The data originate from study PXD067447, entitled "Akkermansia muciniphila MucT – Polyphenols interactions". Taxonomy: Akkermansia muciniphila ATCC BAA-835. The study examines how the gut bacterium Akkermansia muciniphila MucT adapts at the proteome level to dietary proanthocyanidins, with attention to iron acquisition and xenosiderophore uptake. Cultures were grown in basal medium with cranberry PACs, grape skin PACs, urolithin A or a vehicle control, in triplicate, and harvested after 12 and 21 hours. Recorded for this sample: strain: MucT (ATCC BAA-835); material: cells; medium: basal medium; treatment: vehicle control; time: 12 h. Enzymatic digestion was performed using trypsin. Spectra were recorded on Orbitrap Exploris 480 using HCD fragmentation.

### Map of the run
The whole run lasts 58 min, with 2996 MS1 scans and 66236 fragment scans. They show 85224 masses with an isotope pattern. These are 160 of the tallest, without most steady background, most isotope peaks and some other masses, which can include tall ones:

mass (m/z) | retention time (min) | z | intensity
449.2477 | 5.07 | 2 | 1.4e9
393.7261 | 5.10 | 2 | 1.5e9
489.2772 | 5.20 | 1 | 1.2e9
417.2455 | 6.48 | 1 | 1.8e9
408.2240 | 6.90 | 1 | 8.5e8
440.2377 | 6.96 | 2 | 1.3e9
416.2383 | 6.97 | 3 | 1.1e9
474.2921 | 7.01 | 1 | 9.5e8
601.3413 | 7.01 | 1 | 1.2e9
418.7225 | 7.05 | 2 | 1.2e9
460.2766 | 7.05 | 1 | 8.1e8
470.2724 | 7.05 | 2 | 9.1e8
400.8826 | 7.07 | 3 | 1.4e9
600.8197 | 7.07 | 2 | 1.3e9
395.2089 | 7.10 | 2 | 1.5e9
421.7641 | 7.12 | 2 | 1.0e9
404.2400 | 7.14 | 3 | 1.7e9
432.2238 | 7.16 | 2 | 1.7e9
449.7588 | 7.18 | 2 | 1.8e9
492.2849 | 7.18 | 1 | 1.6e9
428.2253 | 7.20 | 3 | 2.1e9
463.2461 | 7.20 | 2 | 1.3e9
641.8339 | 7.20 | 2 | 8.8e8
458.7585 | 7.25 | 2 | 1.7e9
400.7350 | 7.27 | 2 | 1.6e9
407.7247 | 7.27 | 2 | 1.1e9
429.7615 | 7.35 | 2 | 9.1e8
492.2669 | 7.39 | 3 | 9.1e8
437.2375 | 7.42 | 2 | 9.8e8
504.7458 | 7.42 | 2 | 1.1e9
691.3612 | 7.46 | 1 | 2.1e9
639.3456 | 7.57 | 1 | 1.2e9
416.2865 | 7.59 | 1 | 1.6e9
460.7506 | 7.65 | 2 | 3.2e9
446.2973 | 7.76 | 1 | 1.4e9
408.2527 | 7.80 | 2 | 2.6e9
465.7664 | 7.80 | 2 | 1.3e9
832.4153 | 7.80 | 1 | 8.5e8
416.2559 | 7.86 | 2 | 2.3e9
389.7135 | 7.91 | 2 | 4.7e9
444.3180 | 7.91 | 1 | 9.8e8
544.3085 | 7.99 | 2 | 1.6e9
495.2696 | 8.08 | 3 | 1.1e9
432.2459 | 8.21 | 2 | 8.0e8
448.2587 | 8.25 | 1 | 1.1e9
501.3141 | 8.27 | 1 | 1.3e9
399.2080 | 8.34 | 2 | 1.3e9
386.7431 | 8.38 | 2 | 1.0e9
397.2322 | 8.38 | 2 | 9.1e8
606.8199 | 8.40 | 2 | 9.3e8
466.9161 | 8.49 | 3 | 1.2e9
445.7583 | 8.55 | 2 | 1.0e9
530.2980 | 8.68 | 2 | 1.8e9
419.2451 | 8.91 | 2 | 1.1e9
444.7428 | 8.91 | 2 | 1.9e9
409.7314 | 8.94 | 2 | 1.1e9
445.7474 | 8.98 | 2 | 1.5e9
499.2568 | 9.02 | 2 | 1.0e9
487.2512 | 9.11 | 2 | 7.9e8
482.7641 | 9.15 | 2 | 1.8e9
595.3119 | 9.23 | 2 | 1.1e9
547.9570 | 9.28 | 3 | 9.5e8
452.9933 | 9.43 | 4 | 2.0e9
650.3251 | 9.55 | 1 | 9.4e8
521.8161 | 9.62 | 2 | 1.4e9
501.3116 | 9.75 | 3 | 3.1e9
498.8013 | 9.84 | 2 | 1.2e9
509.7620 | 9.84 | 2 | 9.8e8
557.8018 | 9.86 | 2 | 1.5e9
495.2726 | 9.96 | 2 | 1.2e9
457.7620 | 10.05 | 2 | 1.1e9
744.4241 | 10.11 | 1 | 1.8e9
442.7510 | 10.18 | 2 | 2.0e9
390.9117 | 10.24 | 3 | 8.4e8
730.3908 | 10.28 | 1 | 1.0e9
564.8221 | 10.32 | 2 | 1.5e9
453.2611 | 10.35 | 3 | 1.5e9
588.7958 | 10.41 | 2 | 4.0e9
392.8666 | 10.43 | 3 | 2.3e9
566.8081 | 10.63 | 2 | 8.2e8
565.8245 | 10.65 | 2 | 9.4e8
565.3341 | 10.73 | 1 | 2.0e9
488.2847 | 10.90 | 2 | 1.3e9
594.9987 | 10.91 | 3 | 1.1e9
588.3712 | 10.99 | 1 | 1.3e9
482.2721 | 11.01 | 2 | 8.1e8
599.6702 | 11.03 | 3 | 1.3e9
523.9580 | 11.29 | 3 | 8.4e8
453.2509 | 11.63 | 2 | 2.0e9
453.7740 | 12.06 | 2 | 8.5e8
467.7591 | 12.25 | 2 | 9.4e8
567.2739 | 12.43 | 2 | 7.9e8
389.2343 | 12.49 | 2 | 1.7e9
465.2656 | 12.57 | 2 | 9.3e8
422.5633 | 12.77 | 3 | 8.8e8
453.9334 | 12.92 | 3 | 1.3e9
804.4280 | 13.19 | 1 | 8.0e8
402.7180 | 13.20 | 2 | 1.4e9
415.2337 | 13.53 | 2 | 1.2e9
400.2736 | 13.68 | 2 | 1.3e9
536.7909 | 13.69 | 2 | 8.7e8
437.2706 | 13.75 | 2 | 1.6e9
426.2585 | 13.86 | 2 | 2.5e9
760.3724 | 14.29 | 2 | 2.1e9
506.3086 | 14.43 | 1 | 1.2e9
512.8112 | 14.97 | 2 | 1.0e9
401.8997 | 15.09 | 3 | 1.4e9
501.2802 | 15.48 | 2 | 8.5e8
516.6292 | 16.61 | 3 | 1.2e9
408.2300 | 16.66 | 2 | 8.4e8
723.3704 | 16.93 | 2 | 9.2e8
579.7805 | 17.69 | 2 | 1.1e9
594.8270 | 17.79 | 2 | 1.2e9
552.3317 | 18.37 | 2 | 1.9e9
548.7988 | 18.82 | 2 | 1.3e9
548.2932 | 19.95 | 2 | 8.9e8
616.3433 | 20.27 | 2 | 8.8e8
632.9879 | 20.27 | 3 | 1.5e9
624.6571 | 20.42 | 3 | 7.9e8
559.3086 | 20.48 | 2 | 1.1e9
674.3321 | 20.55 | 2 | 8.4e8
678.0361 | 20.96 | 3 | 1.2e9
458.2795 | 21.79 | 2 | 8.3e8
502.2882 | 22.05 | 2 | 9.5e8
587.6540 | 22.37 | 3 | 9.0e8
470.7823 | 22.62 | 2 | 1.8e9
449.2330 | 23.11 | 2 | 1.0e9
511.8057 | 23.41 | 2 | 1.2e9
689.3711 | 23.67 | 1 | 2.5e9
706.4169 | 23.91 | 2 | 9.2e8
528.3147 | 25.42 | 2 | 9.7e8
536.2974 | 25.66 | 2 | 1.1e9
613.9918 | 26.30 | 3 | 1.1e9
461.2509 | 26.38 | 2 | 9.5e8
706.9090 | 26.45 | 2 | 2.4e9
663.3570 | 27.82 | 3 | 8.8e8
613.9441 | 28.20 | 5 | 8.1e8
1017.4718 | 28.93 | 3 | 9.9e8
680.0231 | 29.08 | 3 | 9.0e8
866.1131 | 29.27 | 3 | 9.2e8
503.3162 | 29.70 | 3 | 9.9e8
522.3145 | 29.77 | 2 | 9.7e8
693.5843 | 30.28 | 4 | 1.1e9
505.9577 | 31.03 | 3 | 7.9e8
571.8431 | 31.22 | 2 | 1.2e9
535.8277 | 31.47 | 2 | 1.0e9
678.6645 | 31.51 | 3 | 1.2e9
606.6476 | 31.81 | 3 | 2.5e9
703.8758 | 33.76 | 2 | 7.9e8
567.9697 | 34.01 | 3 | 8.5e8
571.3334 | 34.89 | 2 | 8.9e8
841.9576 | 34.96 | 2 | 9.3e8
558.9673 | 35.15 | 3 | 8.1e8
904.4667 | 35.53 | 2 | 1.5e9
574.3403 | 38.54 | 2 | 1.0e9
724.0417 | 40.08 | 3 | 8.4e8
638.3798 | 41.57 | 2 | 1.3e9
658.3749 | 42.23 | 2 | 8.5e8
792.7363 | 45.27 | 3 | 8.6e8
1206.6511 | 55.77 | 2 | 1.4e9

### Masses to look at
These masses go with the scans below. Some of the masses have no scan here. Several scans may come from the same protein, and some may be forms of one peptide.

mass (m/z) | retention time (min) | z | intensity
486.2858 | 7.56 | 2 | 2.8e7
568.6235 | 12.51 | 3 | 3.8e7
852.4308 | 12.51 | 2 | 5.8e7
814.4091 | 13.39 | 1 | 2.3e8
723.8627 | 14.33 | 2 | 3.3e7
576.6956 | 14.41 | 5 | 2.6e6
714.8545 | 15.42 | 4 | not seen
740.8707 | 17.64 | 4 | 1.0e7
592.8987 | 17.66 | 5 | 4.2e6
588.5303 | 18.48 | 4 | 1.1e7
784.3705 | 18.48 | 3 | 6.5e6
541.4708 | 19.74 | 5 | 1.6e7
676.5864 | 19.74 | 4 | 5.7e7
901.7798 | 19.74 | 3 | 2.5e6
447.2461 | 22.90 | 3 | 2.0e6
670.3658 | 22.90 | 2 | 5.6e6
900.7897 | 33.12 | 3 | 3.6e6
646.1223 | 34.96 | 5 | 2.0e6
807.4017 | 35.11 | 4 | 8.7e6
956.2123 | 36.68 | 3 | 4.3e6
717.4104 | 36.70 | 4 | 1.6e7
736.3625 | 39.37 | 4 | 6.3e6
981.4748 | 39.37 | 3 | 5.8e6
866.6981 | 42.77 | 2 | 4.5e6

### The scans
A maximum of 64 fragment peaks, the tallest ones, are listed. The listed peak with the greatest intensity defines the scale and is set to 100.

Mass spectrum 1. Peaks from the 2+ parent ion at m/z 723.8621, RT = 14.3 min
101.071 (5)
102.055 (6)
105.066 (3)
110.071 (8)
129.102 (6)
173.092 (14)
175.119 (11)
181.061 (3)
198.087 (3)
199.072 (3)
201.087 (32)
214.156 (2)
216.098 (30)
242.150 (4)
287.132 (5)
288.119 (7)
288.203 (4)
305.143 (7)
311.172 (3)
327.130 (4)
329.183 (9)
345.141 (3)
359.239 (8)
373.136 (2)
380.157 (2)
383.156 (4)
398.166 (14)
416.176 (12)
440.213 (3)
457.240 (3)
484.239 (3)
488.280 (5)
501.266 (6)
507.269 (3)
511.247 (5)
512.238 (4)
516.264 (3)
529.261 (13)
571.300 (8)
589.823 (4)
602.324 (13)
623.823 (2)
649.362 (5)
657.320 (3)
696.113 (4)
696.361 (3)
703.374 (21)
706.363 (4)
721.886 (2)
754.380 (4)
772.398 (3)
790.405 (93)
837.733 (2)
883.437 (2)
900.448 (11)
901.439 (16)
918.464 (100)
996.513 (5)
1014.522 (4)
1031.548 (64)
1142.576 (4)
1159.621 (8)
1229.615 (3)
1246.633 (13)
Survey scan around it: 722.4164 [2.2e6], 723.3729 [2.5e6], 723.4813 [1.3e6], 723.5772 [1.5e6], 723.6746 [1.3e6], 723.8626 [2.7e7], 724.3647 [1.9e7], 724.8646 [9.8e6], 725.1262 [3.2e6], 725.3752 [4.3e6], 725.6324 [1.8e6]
Assigned peaks:
- 101.071: immonium Q
- 102.055: immonium E
- 173.092: a2
- 175.119: y1
- 198.087: SQ-H2O internal
- 201.087: b2
- 214.156: QL-CO internal
- 216.098: SQ internal
- 242.150: QL internal
- 288.119: b3
- 288.203: y2
- 311.172: SQL-H2O internal
- 327.130: ESQ-H2O internal
- 329.183: SQL internal
- 345.141: ESQ internal
- 359.239: y3
- 398.166: b4-H2O
- 416.176: b4
- 457.240: SQLQ internal
- 488.280: y4
- 501.266: a5
- 507.269: y9-H2O++
- 511.247: b5-H2O
- 512.238: b5-NH3
- 529.261: b5
- 571.300: y10-H2O++
- 602.324: y5
- 623.823: y11++
- 657.320: b6
- 703.374: y6
- 772.398: y7-H2O
- 790.405: y7
- 900.448: y8-H2O
- 901.439: y8-NH3
- 918.464: y8
- 1014.522: y9-NH3
- 1031.548: y9
- 1142.576: y10-NH3
- 1229.615: y11-NH3
- 1246.633: y11
Call: AESQLQSTNEAIR
Match probability: 0.99
Protein: Polysaccharide deacetylase (Amuc_1500, B2UL49)

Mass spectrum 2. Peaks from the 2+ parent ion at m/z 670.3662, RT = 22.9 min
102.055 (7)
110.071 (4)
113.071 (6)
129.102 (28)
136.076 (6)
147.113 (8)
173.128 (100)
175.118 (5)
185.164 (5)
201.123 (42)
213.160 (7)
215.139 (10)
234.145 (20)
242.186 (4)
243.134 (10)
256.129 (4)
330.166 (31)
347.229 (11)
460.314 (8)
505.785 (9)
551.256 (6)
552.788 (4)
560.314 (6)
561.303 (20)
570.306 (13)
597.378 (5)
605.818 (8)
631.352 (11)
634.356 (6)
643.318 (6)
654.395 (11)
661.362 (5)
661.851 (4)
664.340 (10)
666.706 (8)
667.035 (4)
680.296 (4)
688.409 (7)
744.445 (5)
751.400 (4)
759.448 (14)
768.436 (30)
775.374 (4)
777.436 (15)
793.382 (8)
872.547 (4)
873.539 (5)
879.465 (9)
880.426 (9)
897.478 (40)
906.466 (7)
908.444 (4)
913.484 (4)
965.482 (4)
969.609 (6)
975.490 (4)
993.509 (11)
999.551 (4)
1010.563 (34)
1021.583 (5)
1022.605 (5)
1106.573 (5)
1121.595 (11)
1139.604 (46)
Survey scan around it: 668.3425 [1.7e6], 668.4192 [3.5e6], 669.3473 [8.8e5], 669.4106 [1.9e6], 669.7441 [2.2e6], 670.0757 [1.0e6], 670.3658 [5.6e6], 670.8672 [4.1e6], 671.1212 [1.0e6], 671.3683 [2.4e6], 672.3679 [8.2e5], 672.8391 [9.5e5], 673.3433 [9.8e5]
Assigned peaks:
- 102.055: immonium E
- 110.071: immonium H
- 129.102: y1-H2O
- 147.113: y1
- 173.128: a2
- 201.123: b2
- 215.139: IE-CO internal
- 234.145: y2
- 243.134: IE internal
- 330.166: b3
- 347.229: y3
- 460.314: y4
- 505.785: y9++
- 561.303: y10-H2O++
- 570.306: y10++
- 597.378: y5
- 654.395: y6
- 661.362: prec-H2O++
- 661.851: prec-NH3++
- 768.436: y7
- 879.465: y8-H2O
- 897.478: y8
- 975.490: b9-H2O
- 993.509: b9
- 1010.563: y9
- 1121.595: y10-H2O
- 1139.604: y10
Call: SIELENGHLLSK
Match probability: 0.99
Protein: 6-carboxy-5,6,7,8-tetrahydropterin synthase (Amuc_2146, B2UPS6)

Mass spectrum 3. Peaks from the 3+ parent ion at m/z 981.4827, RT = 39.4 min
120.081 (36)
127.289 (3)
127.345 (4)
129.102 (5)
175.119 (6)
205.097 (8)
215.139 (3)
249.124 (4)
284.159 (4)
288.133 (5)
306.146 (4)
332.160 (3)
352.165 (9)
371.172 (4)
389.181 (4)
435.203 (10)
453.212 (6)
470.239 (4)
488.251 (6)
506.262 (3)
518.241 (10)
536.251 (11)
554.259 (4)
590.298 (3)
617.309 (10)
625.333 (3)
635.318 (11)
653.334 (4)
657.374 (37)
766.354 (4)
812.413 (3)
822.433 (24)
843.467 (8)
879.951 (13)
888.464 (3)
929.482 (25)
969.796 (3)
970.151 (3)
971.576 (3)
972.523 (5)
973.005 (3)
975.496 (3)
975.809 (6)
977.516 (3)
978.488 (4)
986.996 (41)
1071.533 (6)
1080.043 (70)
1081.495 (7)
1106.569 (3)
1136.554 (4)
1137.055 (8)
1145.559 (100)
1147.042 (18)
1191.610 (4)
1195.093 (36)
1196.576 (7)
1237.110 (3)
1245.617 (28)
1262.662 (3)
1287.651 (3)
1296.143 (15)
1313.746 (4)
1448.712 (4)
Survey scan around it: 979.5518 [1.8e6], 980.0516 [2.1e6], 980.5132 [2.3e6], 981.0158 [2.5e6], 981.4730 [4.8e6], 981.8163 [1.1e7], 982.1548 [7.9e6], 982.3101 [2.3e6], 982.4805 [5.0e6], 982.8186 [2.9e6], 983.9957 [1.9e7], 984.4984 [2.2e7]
Assigned peaks:
- 120.081: immonium F
- 175.119: y1
- 205.097: b2
- 249.124: FT internal
- 288.133: GFT-H2O internal
- 306.146: GFT internal
- 352.165: b3
- 435.203: b4-H2O
- 453.212: b4
- 518.241: TVMW internal
- 536.251: b5-H2O
- 554.259: b5
- 625.333: a6
- 635.318: b6-H2O
- 653.334: b6
- 657.374: y12++
- 766.354: b7-H2O
- 822.433: y15++
- 843.467: y9
- 879.951: y16++
- 929.482: y17++
- 971.576: y10
- 975.809: prec-NH3+++
- 978.488: y18-NH3++
- 986.996: y18++
- 1071.533: y19-NH3++
- 1080.043: y19++
- 1136.554: y20-H2O++
- 1137.055: y20-NH3++
- 1145.559: y20++
- 1195.093: y21++
- 1237.110: y22-NH3++
- 1245.617: y22++
- 1296.143: y23++
- 1313.746: y12
Call: FGFTTVMWDVDTNDWRKPGSSVVAAR
Match probability: 0.99
Protein: Polysaccharide deacetylase (Amuc_1500, B2UL49)

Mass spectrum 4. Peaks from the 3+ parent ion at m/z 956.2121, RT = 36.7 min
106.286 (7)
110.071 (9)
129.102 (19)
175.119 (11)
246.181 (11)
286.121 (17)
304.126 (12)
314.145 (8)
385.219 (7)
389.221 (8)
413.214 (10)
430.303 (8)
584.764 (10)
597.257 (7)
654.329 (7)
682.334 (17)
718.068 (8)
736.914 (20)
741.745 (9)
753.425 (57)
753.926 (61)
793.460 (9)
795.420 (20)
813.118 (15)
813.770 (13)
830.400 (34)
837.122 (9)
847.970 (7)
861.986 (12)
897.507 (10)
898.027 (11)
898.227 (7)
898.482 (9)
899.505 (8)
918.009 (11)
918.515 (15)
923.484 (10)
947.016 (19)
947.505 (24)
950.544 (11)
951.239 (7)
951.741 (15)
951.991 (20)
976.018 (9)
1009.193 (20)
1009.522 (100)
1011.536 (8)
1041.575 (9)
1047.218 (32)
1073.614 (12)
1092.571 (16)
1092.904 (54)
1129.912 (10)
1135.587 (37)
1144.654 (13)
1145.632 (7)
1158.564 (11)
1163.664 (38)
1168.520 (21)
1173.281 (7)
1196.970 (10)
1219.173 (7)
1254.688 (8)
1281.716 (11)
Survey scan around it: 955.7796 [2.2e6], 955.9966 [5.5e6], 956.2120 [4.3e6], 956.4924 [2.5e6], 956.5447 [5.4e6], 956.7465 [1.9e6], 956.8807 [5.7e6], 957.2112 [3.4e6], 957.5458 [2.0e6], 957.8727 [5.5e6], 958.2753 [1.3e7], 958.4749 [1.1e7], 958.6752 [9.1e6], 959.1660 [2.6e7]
Assigned peaks:
- 110.071: immonium H
- 129.102: y1-H2O
- 246.181: y2
- 385.219: a5
- 413.214: b5
- 430.303: y4
- 736.914: b15++
- 793.460: b16++
- 861.986: b17++
- 897.507: b18++
- 899.505: y27+++
- 950.544: prec-NH3+++
- 1073.614: y11
- 1144.654: y12
- 1163.664: y23++
- 1219.173: b25++
- 1254.688: b26++
- 1281.716: y13
Call: AVNGAKPGSIILVHDIHASTVAAVDAIVK
Match probability: 0.90
Protein: Polysaccharide deacetylase (Amuc_1500, B2UL49)

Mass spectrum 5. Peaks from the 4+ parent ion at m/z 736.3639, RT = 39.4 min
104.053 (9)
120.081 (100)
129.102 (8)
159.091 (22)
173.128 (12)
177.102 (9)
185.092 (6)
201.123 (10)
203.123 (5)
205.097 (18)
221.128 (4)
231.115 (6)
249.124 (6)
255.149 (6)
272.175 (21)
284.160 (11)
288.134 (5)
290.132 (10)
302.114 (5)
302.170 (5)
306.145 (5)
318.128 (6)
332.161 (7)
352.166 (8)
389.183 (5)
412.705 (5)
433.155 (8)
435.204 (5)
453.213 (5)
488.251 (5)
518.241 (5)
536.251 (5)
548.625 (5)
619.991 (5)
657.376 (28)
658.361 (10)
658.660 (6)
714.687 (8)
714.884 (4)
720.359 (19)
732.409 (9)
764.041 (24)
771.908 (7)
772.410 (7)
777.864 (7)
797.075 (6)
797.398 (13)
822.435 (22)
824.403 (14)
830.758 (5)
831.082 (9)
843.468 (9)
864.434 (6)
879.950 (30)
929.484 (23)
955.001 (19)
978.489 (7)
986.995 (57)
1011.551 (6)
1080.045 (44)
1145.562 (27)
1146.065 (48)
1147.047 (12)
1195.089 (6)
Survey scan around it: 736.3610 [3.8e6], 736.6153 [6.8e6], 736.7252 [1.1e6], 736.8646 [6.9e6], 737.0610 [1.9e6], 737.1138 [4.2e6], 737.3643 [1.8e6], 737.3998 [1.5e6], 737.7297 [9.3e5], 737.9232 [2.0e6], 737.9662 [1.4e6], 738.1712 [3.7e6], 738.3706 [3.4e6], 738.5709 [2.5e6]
Same neutral mass as scan 3, in a different charge state and at about the same time. The peaks in common include that scan's y12++, y15++, y16++, y17++, y18++, y19++, y20++ and y21++.
Assigned peaks:
- 104.053: immonium M
- 120.081: immonium F
- 159.091: immonium W
- 173.128: TV-CO internal
- 177.102: a2
- 201.123: TV internal
- 203.123: VM-CO internal
- 205.097: b2
- 221.128: FT-CO internal
- 231.115: VM internal
- 249.124: FT internal
- 284.160: TTV-H2O internal
- 288.134: GFT-H2O internal
- 290.132: MW-CO internal
- 302.114: WD internal
- 302.170: TTV internal
- 306.145: GFT internal
- 318.128: MW internal
- 332.161: TVM internal
- 352.166: b3
- 433.155: MWD internal
- 435.204: b4-H2O
- 453.213: b4
- 518.241: TVMW internal
- 536.251: b5-H2O
- 548.625: y15+++
- 619.991: y17+++
- 657.376: y12++
- 714.884: y13++
- 720.359: y19+++
- 764.041: y20+++
- 771.908: y14++
- 772.410: y14++ isotope
- 822.435: y15++
- 843.468: y9
- 864.434: y23+++
- 879.950: y16++
- 929.484: y17++
- 978.489: y18-NH3++
- 986.995: y18++
- 1080.045: y19++
- 1145.562: y20++
- 1146.065: y20++ isotope
- 1195.089: y21++
Call: FGFTTVMWDVDTNDWRKPGSSVVAAR
Match probability: 0.99
Protein: Polysaccharide deacetylase (Amuc_1500, B2UL49)

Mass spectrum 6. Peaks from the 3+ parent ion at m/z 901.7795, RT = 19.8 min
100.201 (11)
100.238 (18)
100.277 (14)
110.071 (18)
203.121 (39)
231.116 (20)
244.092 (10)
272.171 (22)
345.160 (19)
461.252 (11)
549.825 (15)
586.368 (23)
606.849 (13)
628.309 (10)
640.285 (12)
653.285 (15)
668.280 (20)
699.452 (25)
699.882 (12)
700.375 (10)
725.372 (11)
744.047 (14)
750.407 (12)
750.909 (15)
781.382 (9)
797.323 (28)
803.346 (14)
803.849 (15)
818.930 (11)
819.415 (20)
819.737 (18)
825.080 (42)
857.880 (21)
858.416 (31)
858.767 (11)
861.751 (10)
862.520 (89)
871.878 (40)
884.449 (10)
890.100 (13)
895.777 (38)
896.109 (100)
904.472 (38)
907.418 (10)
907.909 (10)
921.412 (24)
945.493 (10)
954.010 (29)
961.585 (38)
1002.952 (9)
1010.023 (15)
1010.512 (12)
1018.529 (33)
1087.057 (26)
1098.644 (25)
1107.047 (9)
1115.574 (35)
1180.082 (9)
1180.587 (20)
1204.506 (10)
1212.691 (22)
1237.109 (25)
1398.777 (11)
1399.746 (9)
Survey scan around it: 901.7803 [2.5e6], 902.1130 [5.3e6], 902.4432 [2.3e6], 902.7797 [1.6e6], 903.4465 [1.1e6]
Assigned peaks:
- 110.071: immonium H
- 203.121: a2
- 231.116: b2
- 244.092: NE internal
- 272.171: y2
- 345.160: b3
- 549.825: y9++
- 586.368: y5
- 606.849: y10++
- 640.285: a6
- 653.285: b12++
- 668.280: b6
- 699.452: y6
- 699.882: y11++
- 750.407: y12++
- 750.909: y12++ isotope
- 797.323: b7
- 803.346: b14++
- 803.849: b14++ isotope
- 818.930: y13++
- 825.080: y21+++
- 862.520: y7
- 871.878: b15++
- 895.777: prec-H2O+++
- 896.109: prec-NH3+++
- 904.472: y15++
- 921.412: b16++
- 945.493: y16-NH3++
- 954.010: y16++
- 961.585: y8
- 1002.952: b17++
- 1010.023: y17-NH3++
- 1018.529: y17++
- 1087.057: y18++
- 1098.644: y9
- 1107.047: y19-NH3++
- 1115.574: y19++
- 1180.082: y20++
- 1180.587: y20++ isotope
- 1204.506: b11
- 1212.691: y10
- 1237.109: y21++
- 1398.777: y11
Call: MVNEGHEVGNHTWNHVYLSKVPR
Match probability: 0.99
Protein: Polysaccharide deacetylase (Amuc_1500, B2UL49)

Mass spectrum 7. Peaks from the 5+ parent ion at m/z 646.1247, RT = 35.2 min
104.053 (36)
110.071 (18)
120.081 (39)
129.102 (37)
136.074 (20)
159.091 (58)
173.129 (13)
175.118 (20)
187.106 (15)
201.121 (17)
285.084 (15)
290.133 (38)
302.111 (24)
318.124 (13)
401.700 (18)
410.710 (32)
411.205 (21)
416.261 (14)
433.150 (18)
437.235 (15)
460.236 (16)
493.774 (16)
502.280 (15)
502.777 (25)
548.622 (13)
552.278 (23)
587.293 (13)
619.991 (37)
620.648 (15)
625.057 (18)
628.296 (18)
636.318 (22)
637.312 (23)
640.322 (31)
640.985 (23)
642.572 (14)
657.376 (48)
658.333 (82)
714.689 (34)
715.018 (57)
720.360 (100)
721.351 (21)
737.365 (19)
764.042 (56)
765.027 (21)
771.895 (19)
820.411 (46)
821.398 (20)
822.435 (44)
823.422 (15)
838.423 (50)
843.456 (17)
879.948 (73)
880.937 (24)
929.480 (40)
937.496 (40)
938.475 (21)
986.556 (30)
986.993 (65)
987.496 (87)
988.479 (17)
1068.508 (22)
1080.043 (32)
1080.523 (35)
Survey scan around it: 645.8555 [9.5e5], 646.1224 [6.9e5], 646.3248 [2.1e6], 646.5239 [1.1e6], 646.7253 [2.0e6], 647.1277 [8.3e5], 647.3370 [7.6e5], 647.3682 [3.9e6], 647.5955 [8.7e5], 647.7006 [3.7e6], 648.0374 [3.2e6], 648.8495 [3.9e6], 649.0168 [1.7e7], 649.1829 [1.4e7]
Against scan 5, the neutral mass is about 284.16 Da heavier. Recurring here: scan 5's y15+++, y16++, y17++, y17+++, y18++, y19++, y19+++ and y20+++. Shifted by that mass: scan 5's b3 to 636.318 (b5 here), b4 to 737.365 (b6 here).
Assigned peaks:
- 104.053: immonium M
- 120.081: immonium F
- 159.091: immonium W
- 173.129: TV-CO internal
- 175.118: y1
- 187.106: SV internal
- 201.121: TV internal
- 302.111: WD internal
- 410.710: b7-H2O++
- 411.205: b7-NH3++
- 416.261: y4
- 460.236: b8-H2O++
- 548.622: y15+++
- 619.991: y17+++
- 636.318: b5
- 657.376: y12++
- 658.333: y18+++
- 720.360: y19+++
- 737.365: b6
- 764.042: y20+++
- 820.411: b7-H2O
- 821.398: b7-NH3
- 822.435: y15++
- 838.423: b7
- 843.456: y9
- 879.948: y16++
- 929.480: y17++
- 937.496: b8
- 986.993: y18++
- 987.496: y18++ isotope
- 1080.043: y19++
Call: QRFGFTTVMWDVDTNDWRKPGSSVVAAR
Match probability: 0.99
Protein: Polysaccharide deacetylase (Amuc_1500, B2UL49)

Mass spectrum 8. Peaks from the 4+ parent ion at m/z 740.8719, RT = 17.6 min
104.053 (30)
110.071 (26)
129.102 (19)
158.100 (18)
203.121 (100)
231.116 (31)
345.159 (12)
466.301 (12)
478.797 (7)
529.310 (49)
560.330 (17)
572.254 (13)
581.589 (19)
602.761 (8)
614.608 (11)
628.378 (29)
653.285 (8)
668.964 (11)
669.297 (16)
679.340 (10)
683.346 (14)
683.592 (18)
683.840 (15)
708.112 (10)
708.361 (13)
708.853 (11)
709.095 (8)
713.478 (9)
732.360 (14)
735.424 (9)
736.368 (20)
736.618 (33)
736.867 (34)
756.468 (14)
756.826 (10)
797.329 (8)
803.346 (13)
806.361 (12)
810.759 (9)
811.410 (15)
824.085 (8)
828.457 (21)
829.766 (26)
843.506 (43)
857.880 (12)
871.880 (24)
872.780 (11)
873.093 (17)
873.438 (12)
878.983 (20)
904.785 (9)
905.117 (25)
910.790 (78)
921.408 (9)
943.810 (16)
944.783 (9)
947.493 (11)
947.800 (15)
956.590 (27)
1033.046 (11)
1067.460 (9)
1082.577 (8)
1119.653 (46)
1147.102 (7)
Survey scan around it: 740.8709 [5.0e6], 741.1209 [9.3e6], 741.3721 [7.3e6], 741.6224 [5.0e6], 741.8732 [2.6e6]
Against scan 6, the neutral mass is about 257.14 Da heavier. Recurring here: that scan's b2, b3, b7, b12++, b14++, b15++ and b16++. Shifted by that mass, divided by the ion's charge: that scan's y2 to 529.310 (y4 here), y5 to 843.506 (y7 here), y6 to 956.590 (y8 here), y7 to 1119.653 (y9 here), y10++ to 735.424 (y12++ here).
Assigned peaks:
- 104.053: immonium M
- 110.071: immonium H
- 129.102: y1-H2O
- 203.121: a2
- 231.116: b2
- 345.159: b3
- 478.797: y8++
- 529.310: y4
- 560.330: y9++
- 581.589: b15+++
- 602.761: b11++
- 614.608: b16+++
- 628.378: y5
- 653.285: b12++
- 668.964: b17+++
- 669.297: b17+++ isotope
- 683.346: y23++++
- 683.592: y23++++ isotope
- 683.840: y23++++ 2nd isotope
- 708.112: y24++++
- 708.361: y24++++ isotope
- 735.424: y12++
- 736.368: prec-H2O++++
- 736.618: prec-NH3++++
- 736.867: prec-NH3++++ isotope
- 756.468: y6
- 797.329: b7
- 803.346: b14++
- 810.759: y20+++
- 828.457: y13++
- 829.766: y21+++
- 843.506: y7
- 871.880: b15++
- 872.780: y22+++
- 878.983: y14++
- 910.790: y23+++
- 921.408: b16++
- 943.810: y24+++
- 956.590: y8
- 1033.046: y17++
- 1067.460: b10
- 1082.577: y18++
- 1119.653: y9
- 1147.102: y19++
Call: MVNEGHEVGNHTWNHVYLSKVPREK
Match probability: 0.99
Protein: Polysaccharide deacetylase (Amuc_1500, B2UL49)

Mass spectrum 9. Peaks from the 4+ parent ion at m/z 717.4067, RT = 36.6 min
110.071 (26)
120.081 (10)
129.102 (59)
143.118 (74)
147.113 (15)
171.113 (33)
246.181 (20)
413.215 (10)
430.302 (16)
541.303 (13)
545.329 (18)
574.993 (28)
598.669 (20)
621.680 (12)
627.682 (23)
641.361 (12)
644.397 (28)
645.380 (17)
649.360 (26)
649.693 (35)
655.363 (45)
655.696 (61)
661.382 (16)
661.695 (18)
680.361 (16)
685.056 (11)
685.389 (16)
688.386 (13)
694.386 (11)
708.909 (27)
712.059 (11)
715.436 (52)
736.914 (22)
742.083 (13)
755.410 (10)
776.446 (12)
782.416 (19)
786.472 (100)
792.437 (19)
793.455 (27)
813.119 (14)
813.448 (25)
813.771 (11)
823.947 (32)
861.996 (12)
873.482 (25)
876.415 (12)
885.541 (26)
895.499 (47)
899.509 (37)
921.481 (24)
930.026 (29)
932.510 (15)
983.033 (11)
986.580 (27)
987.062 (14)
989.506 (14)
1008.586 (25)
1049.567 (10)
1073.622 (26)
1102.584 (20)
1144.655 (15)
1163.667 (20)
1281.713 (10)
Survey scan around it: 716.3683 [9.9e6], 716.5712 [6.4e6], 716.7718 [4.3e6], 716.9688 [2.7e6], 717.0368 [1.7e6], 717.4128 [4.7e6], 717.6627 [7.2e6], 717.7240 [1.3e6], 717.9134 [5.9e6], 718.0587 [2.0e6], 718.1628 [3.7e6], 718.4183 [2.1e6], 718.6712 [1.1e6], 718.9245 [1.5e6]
The same neutral mass as scan 4, in a different charge state and at about the same time. The peaks in common include that scan's b16++, y2, y4, y11, y12, y13, y23++ and y27+++.
Assigned peaks:
- 110.071: immonium H
- 129.102: y1-H2O
- 143.118: a2
- 147.113: y1
- 171.113: b2
- 246.181: y2
- 413.215: b5
- 430.302: y4
- 545.329: y5
- 574.993: b17+++
- 598.669: b18+++
- 627.682: b19+++
- 641.361: y13++
- 644.397: y6
- 694.386: b21+++
- 715.436: y7
- 736.914: b15++
- 755.410: y15++
- 782.416: b9
- 786.472: y8
- 793.455: b16++
- 813.119: b25+++
- 813.448: b25+++ isotope
- 823.947: y16++
- 873.482: y17++
- 885.541: y9
- 895.499: b10
- 899.509: y27+++
- 930.026: y18++
- 932.510: b19-NH3++
- 983.033: b20-NH3++
- 986.580: y10
- 1008.586: b11
- 1073.622: y11
- 1144.655: y12
- 1163.667: y23++
- 1281.713: y13
Call: AVNGAKPGSIILVHDIHASTVAAVDAIVK
Match probability: 0.99
Protein: Polysaccharide deacetylase (Amuc_1500, B2UL49)

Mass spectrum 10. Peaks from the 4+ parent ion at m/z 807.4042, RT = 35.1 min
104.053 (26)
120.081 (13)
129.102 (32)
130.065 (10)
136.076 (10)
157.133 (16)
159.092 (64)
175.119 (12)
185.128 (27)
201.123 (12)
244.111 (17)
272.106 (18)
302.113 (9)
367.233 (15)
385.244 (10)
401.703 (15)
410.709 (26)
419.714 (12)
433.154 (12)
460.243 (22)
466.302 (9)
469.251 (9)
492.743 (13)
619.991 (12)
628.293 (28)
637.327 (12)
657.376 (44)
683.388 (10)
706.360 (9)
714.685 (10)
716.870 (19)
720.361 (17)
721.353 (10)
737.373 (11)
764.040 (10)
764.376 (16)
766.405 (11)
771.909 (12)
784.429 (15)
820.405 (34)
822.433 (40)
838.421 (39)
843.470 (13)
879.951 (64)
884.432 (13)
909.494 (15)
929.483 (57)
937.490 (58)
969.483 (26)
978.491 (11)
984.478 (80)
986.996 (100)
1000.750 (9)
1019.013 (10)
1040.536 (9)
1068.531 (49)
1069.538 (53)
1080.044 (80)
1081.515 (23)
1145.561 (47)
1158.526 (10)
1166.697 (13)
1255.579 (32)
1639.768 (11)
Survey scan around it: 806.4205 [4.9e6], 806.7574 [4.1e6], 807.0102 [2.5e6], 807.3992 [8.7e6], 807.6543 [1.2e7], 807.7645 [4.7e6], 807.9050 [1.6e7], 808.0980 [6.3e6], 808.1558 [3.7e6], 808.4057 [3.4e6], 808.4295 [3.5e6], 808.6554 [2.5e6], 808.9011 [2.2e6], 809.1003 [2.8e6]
Same neutral mass as scan 7, in a different charge state and at about the same time. Recurring here: that scan's y15++, y16++, y17++, y17+++, y18++, y19++, y19+++ and y20+++.
Assigned peaks:
- 104.053: immonium M
- 120.081: immonium F
- 159.092: immonium W
- 175.119: y1
- 201.123: TV internal
- 302.113: WD internal
- 410.709: b7-H2O++
- 419.714: b7++
- 433.154: MWD internal
- 460.243: b8-H2O++
- 469.251: b8++
- 619.991: y17+++
- 657.376: y12++
- 720.361: y19+++
- 737.373: b6
- 764.040: y20+++
- 764.376: y20+++ isotope
- 771.909: y14++
- 820.405: b7-H2O
- 822.433: y15++
- 838.421: b7
- 843.470: y9
- 879.951: y16++
- 909.494: a8
- 929.483: y17++
- 937.490: b8
- 978.491: y18-NH3++
- 986.996: y18++
- 1040.536: a9
- 1068.531: b9
- 1069.538: b9 isotope
- 1080.044: y19++
- 1145.561: y20++
Call: QRFGFTTVMWDVDTNDWRKPGSSVVAAR
Match probability: 0.90
Protein: Polysaccharide deacetylase (Amuc_1500, B2UL49)

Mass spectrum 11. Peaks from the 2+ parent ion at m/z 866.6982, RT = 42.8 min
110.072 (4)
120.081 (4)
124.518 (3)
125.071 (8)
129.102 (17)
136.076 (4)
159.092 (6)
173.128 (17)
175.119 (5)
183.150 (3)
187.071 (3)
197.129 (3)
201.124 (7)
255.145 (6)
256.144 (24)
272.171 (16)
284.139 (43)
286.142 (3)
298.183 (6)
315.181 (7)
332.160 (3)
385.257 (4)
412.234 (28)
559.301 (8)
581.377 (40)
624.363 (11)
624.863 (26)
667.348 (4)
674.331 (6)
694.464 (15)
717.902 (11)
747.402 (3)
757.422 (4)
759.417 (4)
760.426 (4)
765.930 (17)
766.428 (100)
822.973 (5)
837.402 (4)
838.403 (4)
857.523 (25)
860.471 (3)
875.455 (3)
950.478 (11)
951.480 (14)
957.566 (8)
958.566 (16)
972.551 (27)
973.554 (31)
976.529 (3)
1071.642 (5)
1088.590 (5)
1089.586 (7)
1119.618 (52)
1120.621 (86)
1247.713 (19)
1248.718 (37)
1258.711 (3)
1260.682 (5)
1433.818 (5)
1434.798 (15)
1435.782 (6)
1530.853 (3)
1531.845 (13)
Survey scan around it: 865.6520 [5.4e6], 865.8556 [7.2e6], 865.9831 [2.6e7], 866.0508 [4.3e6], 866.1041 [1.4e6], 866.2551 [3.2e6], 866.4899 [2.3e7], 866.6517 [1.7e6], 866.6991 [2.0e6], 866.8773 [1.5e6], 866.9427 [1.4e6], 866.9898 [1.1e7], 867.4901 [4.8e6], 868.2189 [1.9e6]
Assigned peaks: none
Call: not identified

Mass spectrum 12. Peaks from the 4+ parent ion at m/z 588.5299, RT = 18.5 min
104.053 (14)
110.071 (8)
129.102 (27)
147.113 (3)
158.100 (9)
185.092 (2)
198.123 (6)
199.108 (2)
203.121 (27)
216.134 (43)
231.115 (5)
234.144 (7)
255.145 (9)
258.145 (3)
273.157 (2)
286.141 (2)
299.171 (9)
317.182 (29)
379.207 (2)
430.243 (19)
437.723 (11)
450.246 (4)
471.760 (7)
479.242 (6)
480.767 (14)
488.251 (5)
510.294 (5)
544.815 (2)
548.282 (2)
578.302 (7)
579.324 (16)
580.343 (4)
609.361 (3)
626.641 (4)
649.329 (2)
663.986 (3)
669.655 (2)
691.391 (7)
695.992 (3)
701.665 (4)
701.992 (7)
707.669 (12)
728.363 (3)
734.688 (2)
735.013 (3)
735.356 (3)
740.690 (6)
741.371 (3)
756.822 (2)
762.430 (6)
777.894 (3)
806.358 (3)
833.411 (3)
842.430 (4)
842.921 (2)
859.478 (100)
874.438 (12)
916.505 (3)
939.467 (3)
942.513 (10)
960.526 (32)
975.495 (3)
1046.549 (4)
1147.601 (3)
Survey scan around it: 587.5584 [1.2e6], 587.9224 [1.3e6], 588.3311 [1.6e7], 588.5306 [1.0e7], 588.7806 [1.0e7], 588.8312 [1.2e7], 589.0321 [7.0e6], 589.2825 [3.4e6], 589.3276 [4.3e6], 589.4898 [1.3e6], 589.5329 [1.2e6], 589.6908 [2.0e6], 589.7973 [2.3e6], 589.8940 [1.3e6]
Compared with scan 6, this peptide measures about 352.23 Da lighter. The peaks in common include that scan's b2. Shifted by that mass, divided by the ion's charge: scan 6's y5 to 234.144 (y2 here), y7 to 510.294 (y4 here), y8 to 609.361 (y5 here), y11 to 1046.549 (y8 here), y15++ to 728.363 (y12++ here).
Assigned peaks:
- 104.053: immonium M
- 110.071: immonium H
- 129.102: y1-H2O
- 147.113: y1
- 203.121: a2
- 216.134: y2-H2O
- 231.115: b2
- 234.144: y2
- 286.141: EVG internal
- 510.294: y4
- 609.361: y5
- 626.641: y16+++
- 669.655: y17+++
- 707.669: y18+++
- 728.363: y12++
- 740.690: y19+++
- 777.894: y13++
- 833.411: y14-H2O++
- 842.430: y14++
- 939.467: y16++
- 1046.549: y8
- 1147.601: y9
Call: MVNEGHEVGNHTWNHVYLSK
Match probability: 0.99
Protein: Polysaccharide deacetylase (Amuc_1500, B2UL49)
Another precursor seems to contribute: SKTPALQAFGR [z=2] - b3 317.182, y3 379.207, y4 450.246, y5 578.302, y6 691.391, y7 762.430, y8 859.478, y9 960.526

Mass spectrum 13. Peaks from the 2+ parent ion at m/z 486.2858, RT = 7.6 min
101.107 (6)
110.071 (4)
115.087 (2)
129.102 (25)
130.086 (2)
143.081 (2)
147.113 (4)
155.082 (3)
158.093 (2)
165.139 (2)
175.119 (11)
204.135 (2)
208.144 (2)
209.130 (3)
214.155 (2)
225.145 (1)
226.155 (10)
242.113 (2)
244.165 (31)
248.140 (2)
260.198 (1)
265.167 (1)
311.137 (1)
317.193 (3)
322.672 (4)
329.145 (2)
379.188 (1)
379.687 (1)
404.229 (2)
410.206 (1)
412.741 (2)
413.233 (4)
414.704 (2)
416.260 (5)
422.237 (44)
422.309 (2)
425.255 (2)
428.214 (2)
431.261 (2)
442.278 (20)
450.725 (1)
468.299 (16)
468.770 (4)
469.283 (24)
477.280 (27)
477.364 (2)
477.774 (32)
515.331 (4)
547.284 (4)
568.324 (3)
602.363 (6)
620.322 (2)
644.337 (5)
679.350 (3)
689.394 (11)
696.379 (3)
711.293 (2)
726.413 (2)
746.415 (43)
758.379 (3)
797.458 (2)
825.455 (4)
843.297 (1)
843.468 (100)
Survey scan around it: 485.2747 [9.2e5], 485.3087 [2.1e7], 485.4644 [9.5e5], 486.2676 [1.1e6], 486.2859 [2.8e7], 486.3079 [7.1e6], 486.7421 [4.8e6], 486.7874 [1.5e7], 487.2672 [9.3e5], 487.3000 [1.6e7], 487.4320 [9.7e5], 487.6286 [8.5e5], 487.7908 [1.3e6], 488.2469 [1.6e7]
Relative to scan 7, this peptide measures about 2255.03 Da lighter. Recurring here: that scan's y1, y4 and y9.
Assigned peaks:
- 101.107: a1
- 115.087: AA-CO internal
- 143.081: AA internal
- 155.082: PG internal
- 158.093: y1-NH3
- 175.119: y1
- 208.144: b2-H2O
- 209.130: b2-NH3
- 226.155: b2
- 242.113: PGS internal
- 265.167: b3-H2O
- 317.193: y3
- 413.233: y9-H2O++
- 416.260: y4
- 422.237: y9++
- 428.214: PGSSV internal
- 477.280: prec-H2O++
- 477.774: prec-NH3++
- 515.331: y5
- 602.363: y6
- 689.394: y7
- 726.413: b8
- 746.415: y8
- 797.458: b9
- 825.455: y9-H2O
- 843.468: y9
Call: KPGSSVVAAR
Match probability: 0.99
Protein: Polysaccharide deacetylase (Amuc_1500, B2UL49)
Another precursor seems to contribute: VDNPPSTSR [z=2] - b3 329.145, y5 547.284, y6 644.337, y7 758.379

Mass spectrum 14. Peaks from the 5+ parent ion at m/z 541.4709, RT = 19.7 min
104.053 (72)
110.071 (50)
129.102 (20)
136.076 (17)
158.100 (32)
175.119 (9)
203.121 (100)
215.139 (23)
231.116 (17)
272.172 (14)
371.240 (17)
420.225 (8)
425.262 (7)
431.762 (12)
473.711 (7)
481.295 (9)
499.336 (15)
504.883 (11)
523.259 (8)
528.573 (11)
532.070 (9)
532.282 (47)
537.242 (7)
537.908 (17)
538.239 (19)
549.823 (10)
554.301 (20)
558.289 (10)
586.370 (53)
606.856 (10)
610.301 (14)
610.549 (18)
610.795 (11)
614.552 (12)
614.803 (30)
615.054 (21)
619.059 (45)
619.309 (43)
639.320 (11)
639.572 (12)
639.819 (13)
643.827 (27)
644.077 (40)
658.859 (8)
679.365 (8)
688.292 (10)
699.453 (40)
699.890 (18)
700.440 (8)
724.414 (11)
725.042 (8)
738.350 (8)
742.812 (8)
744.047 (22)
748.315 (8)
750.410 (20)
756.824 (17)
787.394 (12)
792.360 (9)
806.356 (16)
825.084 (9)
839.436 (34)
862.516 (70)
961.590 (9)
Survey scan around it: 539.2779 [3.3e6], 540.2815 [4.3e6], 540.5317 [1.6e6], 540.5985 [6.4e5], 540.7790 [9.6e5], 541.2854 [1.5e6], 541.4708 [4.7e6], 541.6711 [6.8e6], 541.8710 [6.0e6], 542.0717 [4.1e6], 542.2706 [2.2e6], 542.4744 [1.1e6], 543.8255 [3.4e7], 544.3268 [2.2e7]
Same neutral mass as scan 6, at another charge and at about the same time. Recurring here: that scan's y6, y7, y8, y9++, y10++, y11++, y12++ and y21+++.
Assigned peaks:
- 104.053: immonium M
- 110.071: immonium H
- 136.076: immonium Y
- 175.119: y1
- 203.121: a2
- 231.116: b2
- 272.172: y2
- 371.240: y3
- 431.762: y7++
- 481.295: y8++
- 499.336: y4
- 549.823: y9++
- 586.370: y5
- 606.856: y10++
- 679.365: y17+++
- 699.453: y6
- 699.890: y11++
- 725.042: y18+++
- 744.047: y19+++
- 750.410: y12++
- 825.084: y21+++
- 862.516: y7
- 961.590: y8
Call: MVNEGHEVGNHTWNHVYLSKVPR
Match probability: 0.99
Protein: Polysaccharide deacetylase (Amuc_1500, B2UL49)

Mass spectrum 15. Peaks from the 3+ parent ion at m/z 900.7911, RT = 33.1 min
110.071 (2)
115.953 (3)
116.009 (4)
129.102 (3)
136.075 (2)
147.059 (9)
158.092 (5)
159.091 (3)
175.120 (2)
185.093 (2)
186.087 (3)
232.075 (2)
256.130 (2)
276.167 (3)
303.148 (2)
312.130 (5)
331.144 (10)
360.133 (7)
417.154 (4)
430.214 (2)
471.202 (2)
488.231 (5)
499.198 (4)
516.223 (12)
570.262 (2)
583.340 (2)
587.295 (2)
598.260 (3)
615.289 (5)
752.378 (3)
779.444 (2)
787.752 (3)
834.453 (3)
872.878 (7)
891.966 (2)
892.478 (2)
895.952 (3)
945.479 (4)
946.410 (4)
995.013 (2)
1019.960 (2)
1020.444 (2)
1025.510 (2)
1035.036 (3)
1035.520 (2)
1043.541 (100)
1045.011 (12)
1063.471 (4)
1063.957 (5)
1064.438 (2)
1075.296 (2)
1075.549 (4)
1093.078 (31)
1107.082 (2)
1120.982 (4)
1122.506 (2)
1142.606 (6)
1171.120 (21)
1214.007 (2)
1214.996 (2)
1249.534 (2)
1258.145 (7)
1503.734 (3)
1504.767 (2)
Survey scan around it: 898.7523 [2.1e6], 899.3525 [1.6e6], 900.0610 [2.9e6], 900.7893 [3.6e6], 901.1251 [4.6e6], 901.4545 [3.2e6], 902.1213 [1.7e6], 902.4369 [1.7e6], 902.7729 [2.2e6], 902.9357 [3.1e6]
Assigned peaks:
- 136.075: immonium Y
- 158.092: a2
- 159.091: immonium W
- 175.120: y1
- 186.087: b2
- 232.075: C(+71.04)G internal
- 331.144: C(+71.04)GV internal
- 360.133: b3
- 417.154: b4
- 430.214: C(+71.04)GVV internal
- 488.231: a5
- 499.198: b5-NH3
- 516.223: b5
- 583.340: PVVMR internal
- 587.295: a6
- 598.260: b6-NH3
- 615.289: b6
- 752.378: y15++
- 892.478: b9-H2O
- 895.952: y17++
- 945.479: y18++
- 995.013: y19++
- 1035.036: y20-NH3++
- 1043.541: y20++
- 1093.078: y21++
- 1142.606: y22++
- 1171.120: y23++
- 1258.145: y24++
- 1503.734: y15
Call: NAC(+71.04)GVVPVVMRPPGGYTNAGVASWAR
Match probability: 0.40
Could also be: something unlisted, 0.60
Protein: Polysaccharide deacetylase (Amuc_1500, B2UL49), if the peptide is right

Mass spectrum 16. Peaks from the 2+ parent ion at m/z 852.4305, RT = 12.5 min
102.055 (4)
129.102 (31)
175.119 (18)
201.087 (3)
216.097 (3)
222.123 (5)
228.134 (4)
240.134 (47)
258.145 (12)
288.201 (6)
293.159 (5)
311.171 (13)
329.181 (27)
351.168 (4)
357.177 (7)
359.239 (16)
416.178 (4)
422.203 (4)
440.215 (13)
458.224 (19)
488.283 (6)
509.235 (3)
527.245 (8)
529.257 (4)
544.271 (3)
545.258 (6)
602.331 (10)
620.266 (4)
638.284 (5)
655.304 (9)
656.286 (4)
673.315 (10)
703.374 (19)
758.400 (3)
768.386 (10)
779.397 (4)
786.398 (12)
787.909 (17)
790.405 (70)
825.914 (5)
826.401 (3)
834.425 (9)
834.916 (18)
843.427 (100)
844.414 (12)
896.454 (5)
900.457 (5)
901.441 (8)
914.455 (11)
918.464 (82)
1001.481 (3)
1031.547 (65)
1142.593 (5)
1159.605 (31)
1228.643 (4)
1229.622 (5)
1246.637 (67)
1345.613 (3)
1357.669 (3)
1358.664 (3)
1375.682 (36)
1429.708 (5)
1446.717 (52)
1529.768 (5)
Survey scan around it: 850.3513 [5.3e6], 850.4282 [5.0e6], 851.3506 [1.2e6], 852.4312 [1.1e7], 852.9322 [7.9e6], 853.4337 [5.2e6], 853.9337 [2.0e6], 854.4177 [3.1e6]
Relative to scan 1, this peptide measures about 257.14 Da heavier. Recurring here: scan 1's y3, y4, y5, y6, y7, y8, y9 and y11. Moved by the same mass: scan 1's b2 to 458.224 (b4 here), b3 to 545.258 (b5 here), b4 to 673.315 (b6 here), b5 to 786.398 (b7 here), b6 to 914.455 (b8 here).
Assigned peaks:
- 102.055: a1
- 175.119: y1
- 201.087: AE internal
- 216.097: SQ internal
- 240.134: b2-H2O
- 258.145: b2
- 288.201: y2
- 311.171: b3-H2O
- 329.181: b3
- 359.239: y3
- 416.178: AESQ internal
- 440.215: b4-H2O
- 458.224: b4
- 488.283: y4
- 527.245: b5-H2O
- 545.258: b5
- 602.331: y5
- 655.304: b6-H2O
- 656.286: b6-NH3
- 673.315: b6
- 703.374: y6
- 758.400: a7
- 768.386: b7-H2O
- 779.397: y14-NH3++
- 786.398: b7
- 787.909: y14++
- 790.405: y7
- 843.427: prec-H2O++
- 896.454: b8-H2O
- 900.457: y8-H2O
- 901.441: y8-NH3
- 914.455: b8
- 918.464: y8
- 1001.481: b9
- 1031.547: y9
- 1159.605: y10
- 1229.622: y11-NH3
- 1246.637: y11
- 1345.613: b12
- 1357.669: y12-H2O
- 1358.664: y12-NH3
- 1375.682: y12
- 1446.717: y13
Call: EKAESQLQSTNEAIR
Match probability: 0.99
Protein: Polysaccharide deacetylase (Amuc_1500, B2UL49)

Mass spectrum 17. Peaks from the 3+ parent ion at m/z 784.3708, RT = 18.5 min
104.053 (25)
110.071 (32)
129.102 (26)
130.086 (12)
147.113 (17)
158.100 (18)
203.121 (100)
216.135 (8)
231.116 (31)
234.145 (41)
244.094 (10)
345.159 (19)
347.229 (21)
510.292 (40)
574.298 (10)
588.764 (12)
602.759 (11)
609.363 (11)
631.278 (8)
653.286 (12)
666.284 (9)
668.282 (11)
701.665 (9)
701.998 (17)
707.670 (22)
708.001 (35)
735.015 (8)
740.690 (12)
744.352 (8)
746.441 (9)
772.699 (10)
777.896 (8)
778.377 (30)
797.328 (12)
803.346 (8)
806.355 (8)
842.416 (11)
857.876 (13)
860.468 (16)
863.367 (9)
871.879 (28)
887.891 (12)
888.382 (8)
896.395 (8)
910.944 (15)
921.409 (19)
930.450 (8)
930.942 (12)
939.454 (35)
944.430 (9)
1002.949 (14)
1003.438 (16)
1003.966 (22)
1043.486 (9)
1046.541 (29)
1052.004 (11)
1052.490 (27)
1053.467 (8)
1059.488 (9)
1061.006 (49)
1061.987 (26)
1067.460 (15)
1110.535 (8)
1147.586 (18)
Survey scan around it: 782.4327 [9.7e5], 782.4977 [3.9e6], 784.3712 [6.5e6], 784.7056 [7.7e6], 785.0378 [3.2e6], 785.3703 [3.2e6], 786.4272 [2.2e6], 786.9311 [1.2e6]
Same neutral mass as scan 12, at another charge and at about the same time. The peaks in common include scan 12's y5, y8, y9, y13++, y14++, y16++, y18+++ and y19+++.
Assigned peaks:
- 104.053: immonium M
- 110.071: immonium H
- 129.102: y1-H2O
- 130.086: y1-NH3
- 147.113: y1
- 203.121: a2
- 216.135: y2-H2O
- 231.116: b2
- 234.145: y2
- 244.094: NE internal
- 345.159: b3
- 347.229: y3
- 510.292: y4
- 574.298: y9++
- 602.759: b11++
- 609.363: y5
- 653.286: b12++
- 668.282: b6
- 707.670: y18+++
- 708.001: y18+++ isotope
- 740.690: y19+++
- 777.896: y13++
- 778.377: prec-H2O+++
- 797.328: b7
- 803.346: b14++
- 842.416: y14++
- 860.468: y7
- 863.367: b15-NH3++
- 871.879: b15++
- 896.395: b8
- 910.944: y15++
- 921.409: b16++
- 930.450: y16-H2O++
- 930.942: y16-NH3++
- 939.454: y16++
- 1002.949: b17++
- 1003.966: y17++
- 1046.541: y8
- 1052.004: y18-H2O++
- 1052.490: y18-NH3++
- 1059.488: b18++
- 1061.006: y18++
- 1067.460: b10
- 1110.535: y19++
- 1147.586: y9
Call: MVNEGHEVGNHTWNHVYLSK
Match probability: 0.99
Protein: Polysaccharide deacetylase (Amuc_1500, B2UL49)

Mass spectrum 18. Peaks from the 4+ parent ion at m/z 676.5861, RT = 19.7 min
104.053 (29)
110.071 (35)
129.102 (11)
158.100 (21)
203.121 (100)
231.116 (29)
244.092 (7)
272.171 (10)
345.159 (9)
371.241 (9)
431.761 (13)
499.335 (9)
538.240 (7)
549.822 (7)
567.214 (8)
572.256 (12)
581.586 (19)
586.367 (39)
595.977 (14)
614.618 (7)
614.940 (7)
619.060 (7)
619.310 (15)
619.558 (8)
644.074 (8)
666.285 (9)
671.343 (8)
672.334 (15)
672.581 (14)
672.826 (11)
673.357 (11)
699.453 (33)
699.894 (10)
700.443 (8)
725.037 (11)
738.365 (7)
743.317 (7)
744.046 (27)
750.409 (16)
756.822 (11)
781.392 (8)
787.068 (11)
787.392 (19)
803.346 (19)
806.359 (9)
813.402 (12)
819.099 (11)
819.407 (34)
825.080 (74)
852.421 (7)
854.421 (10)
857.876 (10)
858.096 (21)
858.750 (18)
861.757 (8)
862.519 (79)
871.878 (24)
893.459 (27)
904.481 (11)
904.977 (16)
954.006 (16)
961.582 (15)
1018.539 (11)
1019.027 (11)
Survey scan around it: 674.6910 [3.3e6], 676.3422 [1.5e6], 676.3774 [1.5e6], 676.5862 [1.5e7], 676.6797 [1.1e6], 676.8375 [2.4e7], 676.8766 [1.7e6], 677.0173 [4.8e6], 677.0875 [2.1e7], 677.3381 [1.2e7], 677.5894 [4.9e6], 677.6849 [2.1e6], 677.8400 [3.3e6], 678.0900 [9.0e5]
Same neutral mass as scan 6, at another charge and at about the same time. The peaks in common include that scan's y8, y9++, y11++, y12++, y15++, y16++, y17++ and y21+++.
Assigned peaks:
- 104.053: immonium M
- 110.071: immonium H
- 203.121: a2
- 231.116: b2
- 244.092: NE internal
- 272.171: y2
- 345.159: b3
- 371.241: y3
- 431.761: y7++
- 499.335: y4
- 549.822: y9++
- 581.586: b15+++
- 586.367: y5
- 614.618: b16+++
- 619.060: y21++++
- 619.310: y21++++ isotope
- 619.558: y21++++ 2nd isotope
- 672.334: prec-NH3++++
- 672.581: prec-NH3++++ isotope
- 672.826: prec-NH3++++ 2nd isotope
- 699.453: y6
- 699.894: y11++
- 725.037: y18+++
- 744.046: y19+++
- 750.409: y12++
- 787.068: y20+++
- 803.346: b14++
- 825.080: y21+++
- 858.096: y22+++
- 862.519: y7
- 871.878: b15++
- 904.481: y15++
- 904.977: y15++ isotope
- 954.006: y16++
- 961.582: y8
- 1018.539: y17++
Call: MVNEGHEVGNHTWNHVYLSKVPR
Match probability: 0.99
Protein: Polysaccharide deacetylase (Amuc_1500, B2UL49)

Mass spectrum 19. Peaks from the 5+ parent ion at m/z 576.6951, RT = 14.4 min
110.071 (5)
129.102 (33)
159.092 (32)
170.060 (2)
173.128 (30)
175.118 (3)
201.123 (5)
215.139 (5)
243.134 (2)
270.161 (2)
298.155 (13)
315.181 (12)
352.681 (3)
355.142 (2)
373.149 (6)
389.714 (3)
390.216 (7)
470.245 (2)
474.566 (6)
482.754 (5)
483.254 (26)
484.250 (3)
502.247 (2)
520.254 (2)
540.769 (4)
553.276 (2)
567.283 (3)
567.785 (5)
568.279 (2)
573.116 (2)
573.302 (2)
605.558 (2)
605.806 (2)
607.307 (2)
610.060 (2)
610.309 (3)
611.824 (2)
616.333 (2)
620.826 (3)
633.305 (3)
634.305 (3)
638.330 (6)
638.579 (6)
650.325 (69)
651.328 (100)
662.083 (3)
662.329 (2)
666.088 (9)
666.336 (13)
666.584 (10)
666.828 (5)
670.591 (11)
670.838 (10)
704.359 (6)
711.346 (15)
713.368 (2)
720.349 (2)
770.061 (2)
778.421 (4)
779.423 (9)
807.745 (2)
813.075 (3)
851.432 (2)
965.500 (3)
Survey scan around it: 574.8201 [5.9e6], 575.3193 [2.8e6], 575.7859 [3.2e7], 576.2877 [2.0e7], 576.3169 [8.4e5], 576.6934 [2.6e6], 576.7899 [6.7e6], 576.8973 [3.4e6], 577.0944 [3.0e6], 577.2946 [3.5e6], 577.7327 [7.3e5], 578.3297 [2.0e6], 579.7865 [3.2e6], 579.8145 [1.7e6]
Assigned peaks:
- 110.071: immonium H
- 173.128: a2
- 175.118: y1
- 201.123: b2
- 352.681: y6++
- 470.245: y4
- 474.566: y12+++
- 520.254: y13+++
- 568.279: y9-H2O++
- 607.307: y5
- 634.305: y10++
- 704.359: y6
- 711.346: y12++
- 770.061: y20+++
- 778.421: b14++
- 813.075: y21+++
- 851.432: y7
Call: SIELENGHLLSKHPGNC(+71.04)KFPHGHTR
Match probability: 0.70
Could also be: something unlisted, 0.30
Protein: 6-carboxy-5,6,7,8-tetrahydropterin synthase (Amuc_2146, B2UPS6), if the peptide is right

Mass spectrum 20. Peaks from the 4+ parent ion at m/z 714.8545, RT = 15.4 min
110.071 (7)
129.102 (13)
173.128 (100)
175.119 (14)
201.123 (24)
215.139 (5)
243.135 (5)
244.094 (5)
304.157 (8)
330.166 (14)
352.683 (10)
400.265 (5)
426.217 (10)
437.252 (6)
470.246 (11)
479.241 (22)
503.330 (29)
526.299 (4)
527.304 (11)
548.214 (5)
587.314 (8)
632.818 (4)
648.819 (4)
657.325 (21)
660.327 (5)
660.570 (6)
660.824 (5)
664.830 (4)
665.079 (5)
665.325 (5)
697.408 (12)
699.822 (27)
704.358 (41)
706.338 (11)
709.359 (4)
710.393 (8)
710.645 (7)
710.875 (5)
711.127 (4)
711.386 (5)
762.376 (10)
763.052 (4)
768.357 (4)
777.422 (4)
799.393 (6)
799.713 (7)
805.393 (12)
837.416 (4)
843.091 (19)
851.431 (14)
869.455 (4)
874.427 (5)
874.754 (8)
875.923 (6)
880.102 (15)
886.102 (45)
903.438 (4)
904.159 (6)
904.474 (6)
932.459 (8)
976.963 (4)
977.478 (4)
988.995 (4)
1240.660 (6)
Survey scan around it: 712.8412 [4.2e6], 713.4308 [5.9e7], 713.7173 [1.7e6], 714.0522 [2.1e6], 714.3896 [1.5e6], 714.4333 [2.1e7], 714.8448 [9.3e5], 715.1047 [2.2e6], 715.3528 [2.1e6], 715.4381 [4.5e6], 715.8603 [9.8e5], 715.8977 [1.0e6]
Assigned peaks:
- 110.071: immonium H
- 173.128: a2
- 175.119: y1
- 201.123: b2
- 215.139: IE-CO internal
- 243.135: IE internal
- 244.094: EN internal
- 304.157: y5++
- 330.166: b3
- 352.683: y6++
- 426.217: y7++
- 470.246: y4
- 548.214: PGNC(+47.98)K internal
- 664.830: y23++++
- 665.079: y23++++ isotope
- 665.325: y23++++ 2nd isotope
- 699.822: y12++
- 704.358: y6
- 762.376: y20+++
- 768.357: y13++
- 805.393: y21+++
- 843.091: y22+++
- 851.431: y7
- 875.923: y15++
- 886.102: y23+++
- 932.459: y16++
- 988.995: y17++
Call: SIELENGHLLSKHPGNC(+47.98)KFPHGHTR
Match probability: 0.80
Could also be: something unlisted, 0.20
Protein: 6-carboxy-5,6,7,8-tetrahydropterin synthase (Amuc_2146, B2UPS6), if the peptide is right

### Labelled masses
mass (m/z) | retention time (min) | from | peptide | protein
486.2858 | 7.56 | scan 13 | KPGSSVVAAR | Polysaccharide deacetylase (B2UL49)
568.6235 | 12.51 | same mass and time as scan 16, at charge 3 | EKAESQLQSTNEAIR | Polysaccharide deacetylase (B2UL49)
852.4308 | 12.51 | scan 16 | EKAESQLQSTNEAIR | Polysaccharide deacetylase (B2UL49)
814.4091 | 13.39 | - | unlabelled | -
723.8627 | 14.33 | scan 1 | AESQLQSTNEAIR | Polysaccharide deacetylase (B2UL49)
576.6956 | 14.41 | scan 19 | SIELENGHLLSKHPGNC(+71.04)KFPHGHTR (uncertain) | 6-carboxy-5,6,7,8-tetrahydropterin synthase (B2UPS6), if the peptide is right
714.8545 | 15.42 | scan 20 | SIELENGHLLSKHPGNC(+47.98)KFPHGHTR (uncertain) | 6-carboxy-5,6,7,8-tetrahydropterin synthase (B2UPS6), if the peptide is right
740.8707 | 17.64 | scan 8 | MVNEGHEVGNHTWNHVYLSKVPREK | Polysaccharide deacetylase (B2UL49)
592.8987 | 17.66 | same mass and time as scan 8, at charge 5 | MVNEGHEVGNHTWNHVYLSKVPREK | Polysaccharide deacetylase (B2UL49)
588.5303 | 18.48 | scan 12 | MVNEGHEVGNHTWNHVYLSK | Polysaccharide deacetylase (B2UL49)
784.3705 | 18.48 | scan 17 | MVNEGHEVGNHTWNHVYLSK | Polysaccharide deacetylase (B2UL49)
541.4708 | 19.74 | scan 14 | MVNEGHEVGNHTWNHVYLSKVPR | Polysaccharide deacetylase (B2UL49)
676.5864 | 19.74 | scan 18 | MVNEGHEVGNHTWNHVYLSKVPR | Polysaccharide deacetylase (B2UL49)
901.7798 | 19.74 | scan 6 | MVNEGHEVGNHTWNHVYLSKVPR | Polysaccharide deacetylase (B2UL49)
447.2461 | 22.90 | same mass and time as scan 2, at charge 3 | SIELENGHLLSK | 6-carboxy-5,6,7,8-tetrahydropterin synthase (B2UPS6)
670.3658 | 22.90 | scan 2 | SIELENGHLLSK | 6-carboxy-5,6,7,8-tetrahydropterin synthase (B2UPS6)
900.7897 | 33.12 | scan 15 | NAC(+71.04)GVVPVVMRPPGGYTNAGVASWAR (only a guess) | Polysaccharide deacetylase (B2UL49), if the peptide is right
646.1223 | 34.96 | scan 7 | QRFGFTTVMWDVDTNDWRKPGSSVVAAR | Polysaccharide deacetylase (B2UL49)
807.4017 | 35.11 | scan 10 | QRFGFTTVMWDVDTNDWRKPGSSVVAAR | Polysaccharide deacetylase (B2UL49)
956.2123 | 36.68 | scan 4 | AVNGAKPGSIILVHDIHASTVAAVDAIVK | Polysaccharide deacetylase (B2UL49)
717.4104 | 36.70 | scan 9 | AVNGAKPGSIILVHDIHASTVAAVDAIVK | Polysaccharide deacetylase (B2UL49)
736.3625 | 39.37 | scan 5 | FGFTTVMWDVDTNDWRKPGSSVVAAR | Polysaccharide deacetylase (B2UL49)
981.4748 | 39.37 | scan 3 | FGFTTVMWDVDTNDWRKPGSSVVAAR | Polysaccharide deacetylase (B2UL49)
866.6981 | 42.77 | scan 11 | unlabelled | -

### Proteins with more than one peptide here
- Scans 1, 3, 4, 5, 6, 7, 8, 9, 10, 12, 13, 14, 16, 17 and 18: 9 peptides of Polysaccharide deacetylase (Amuc_1500, B2UL49). These scans cover residues 137-174 and 201-257 of its 320 residues. Scan 15 may belong here too.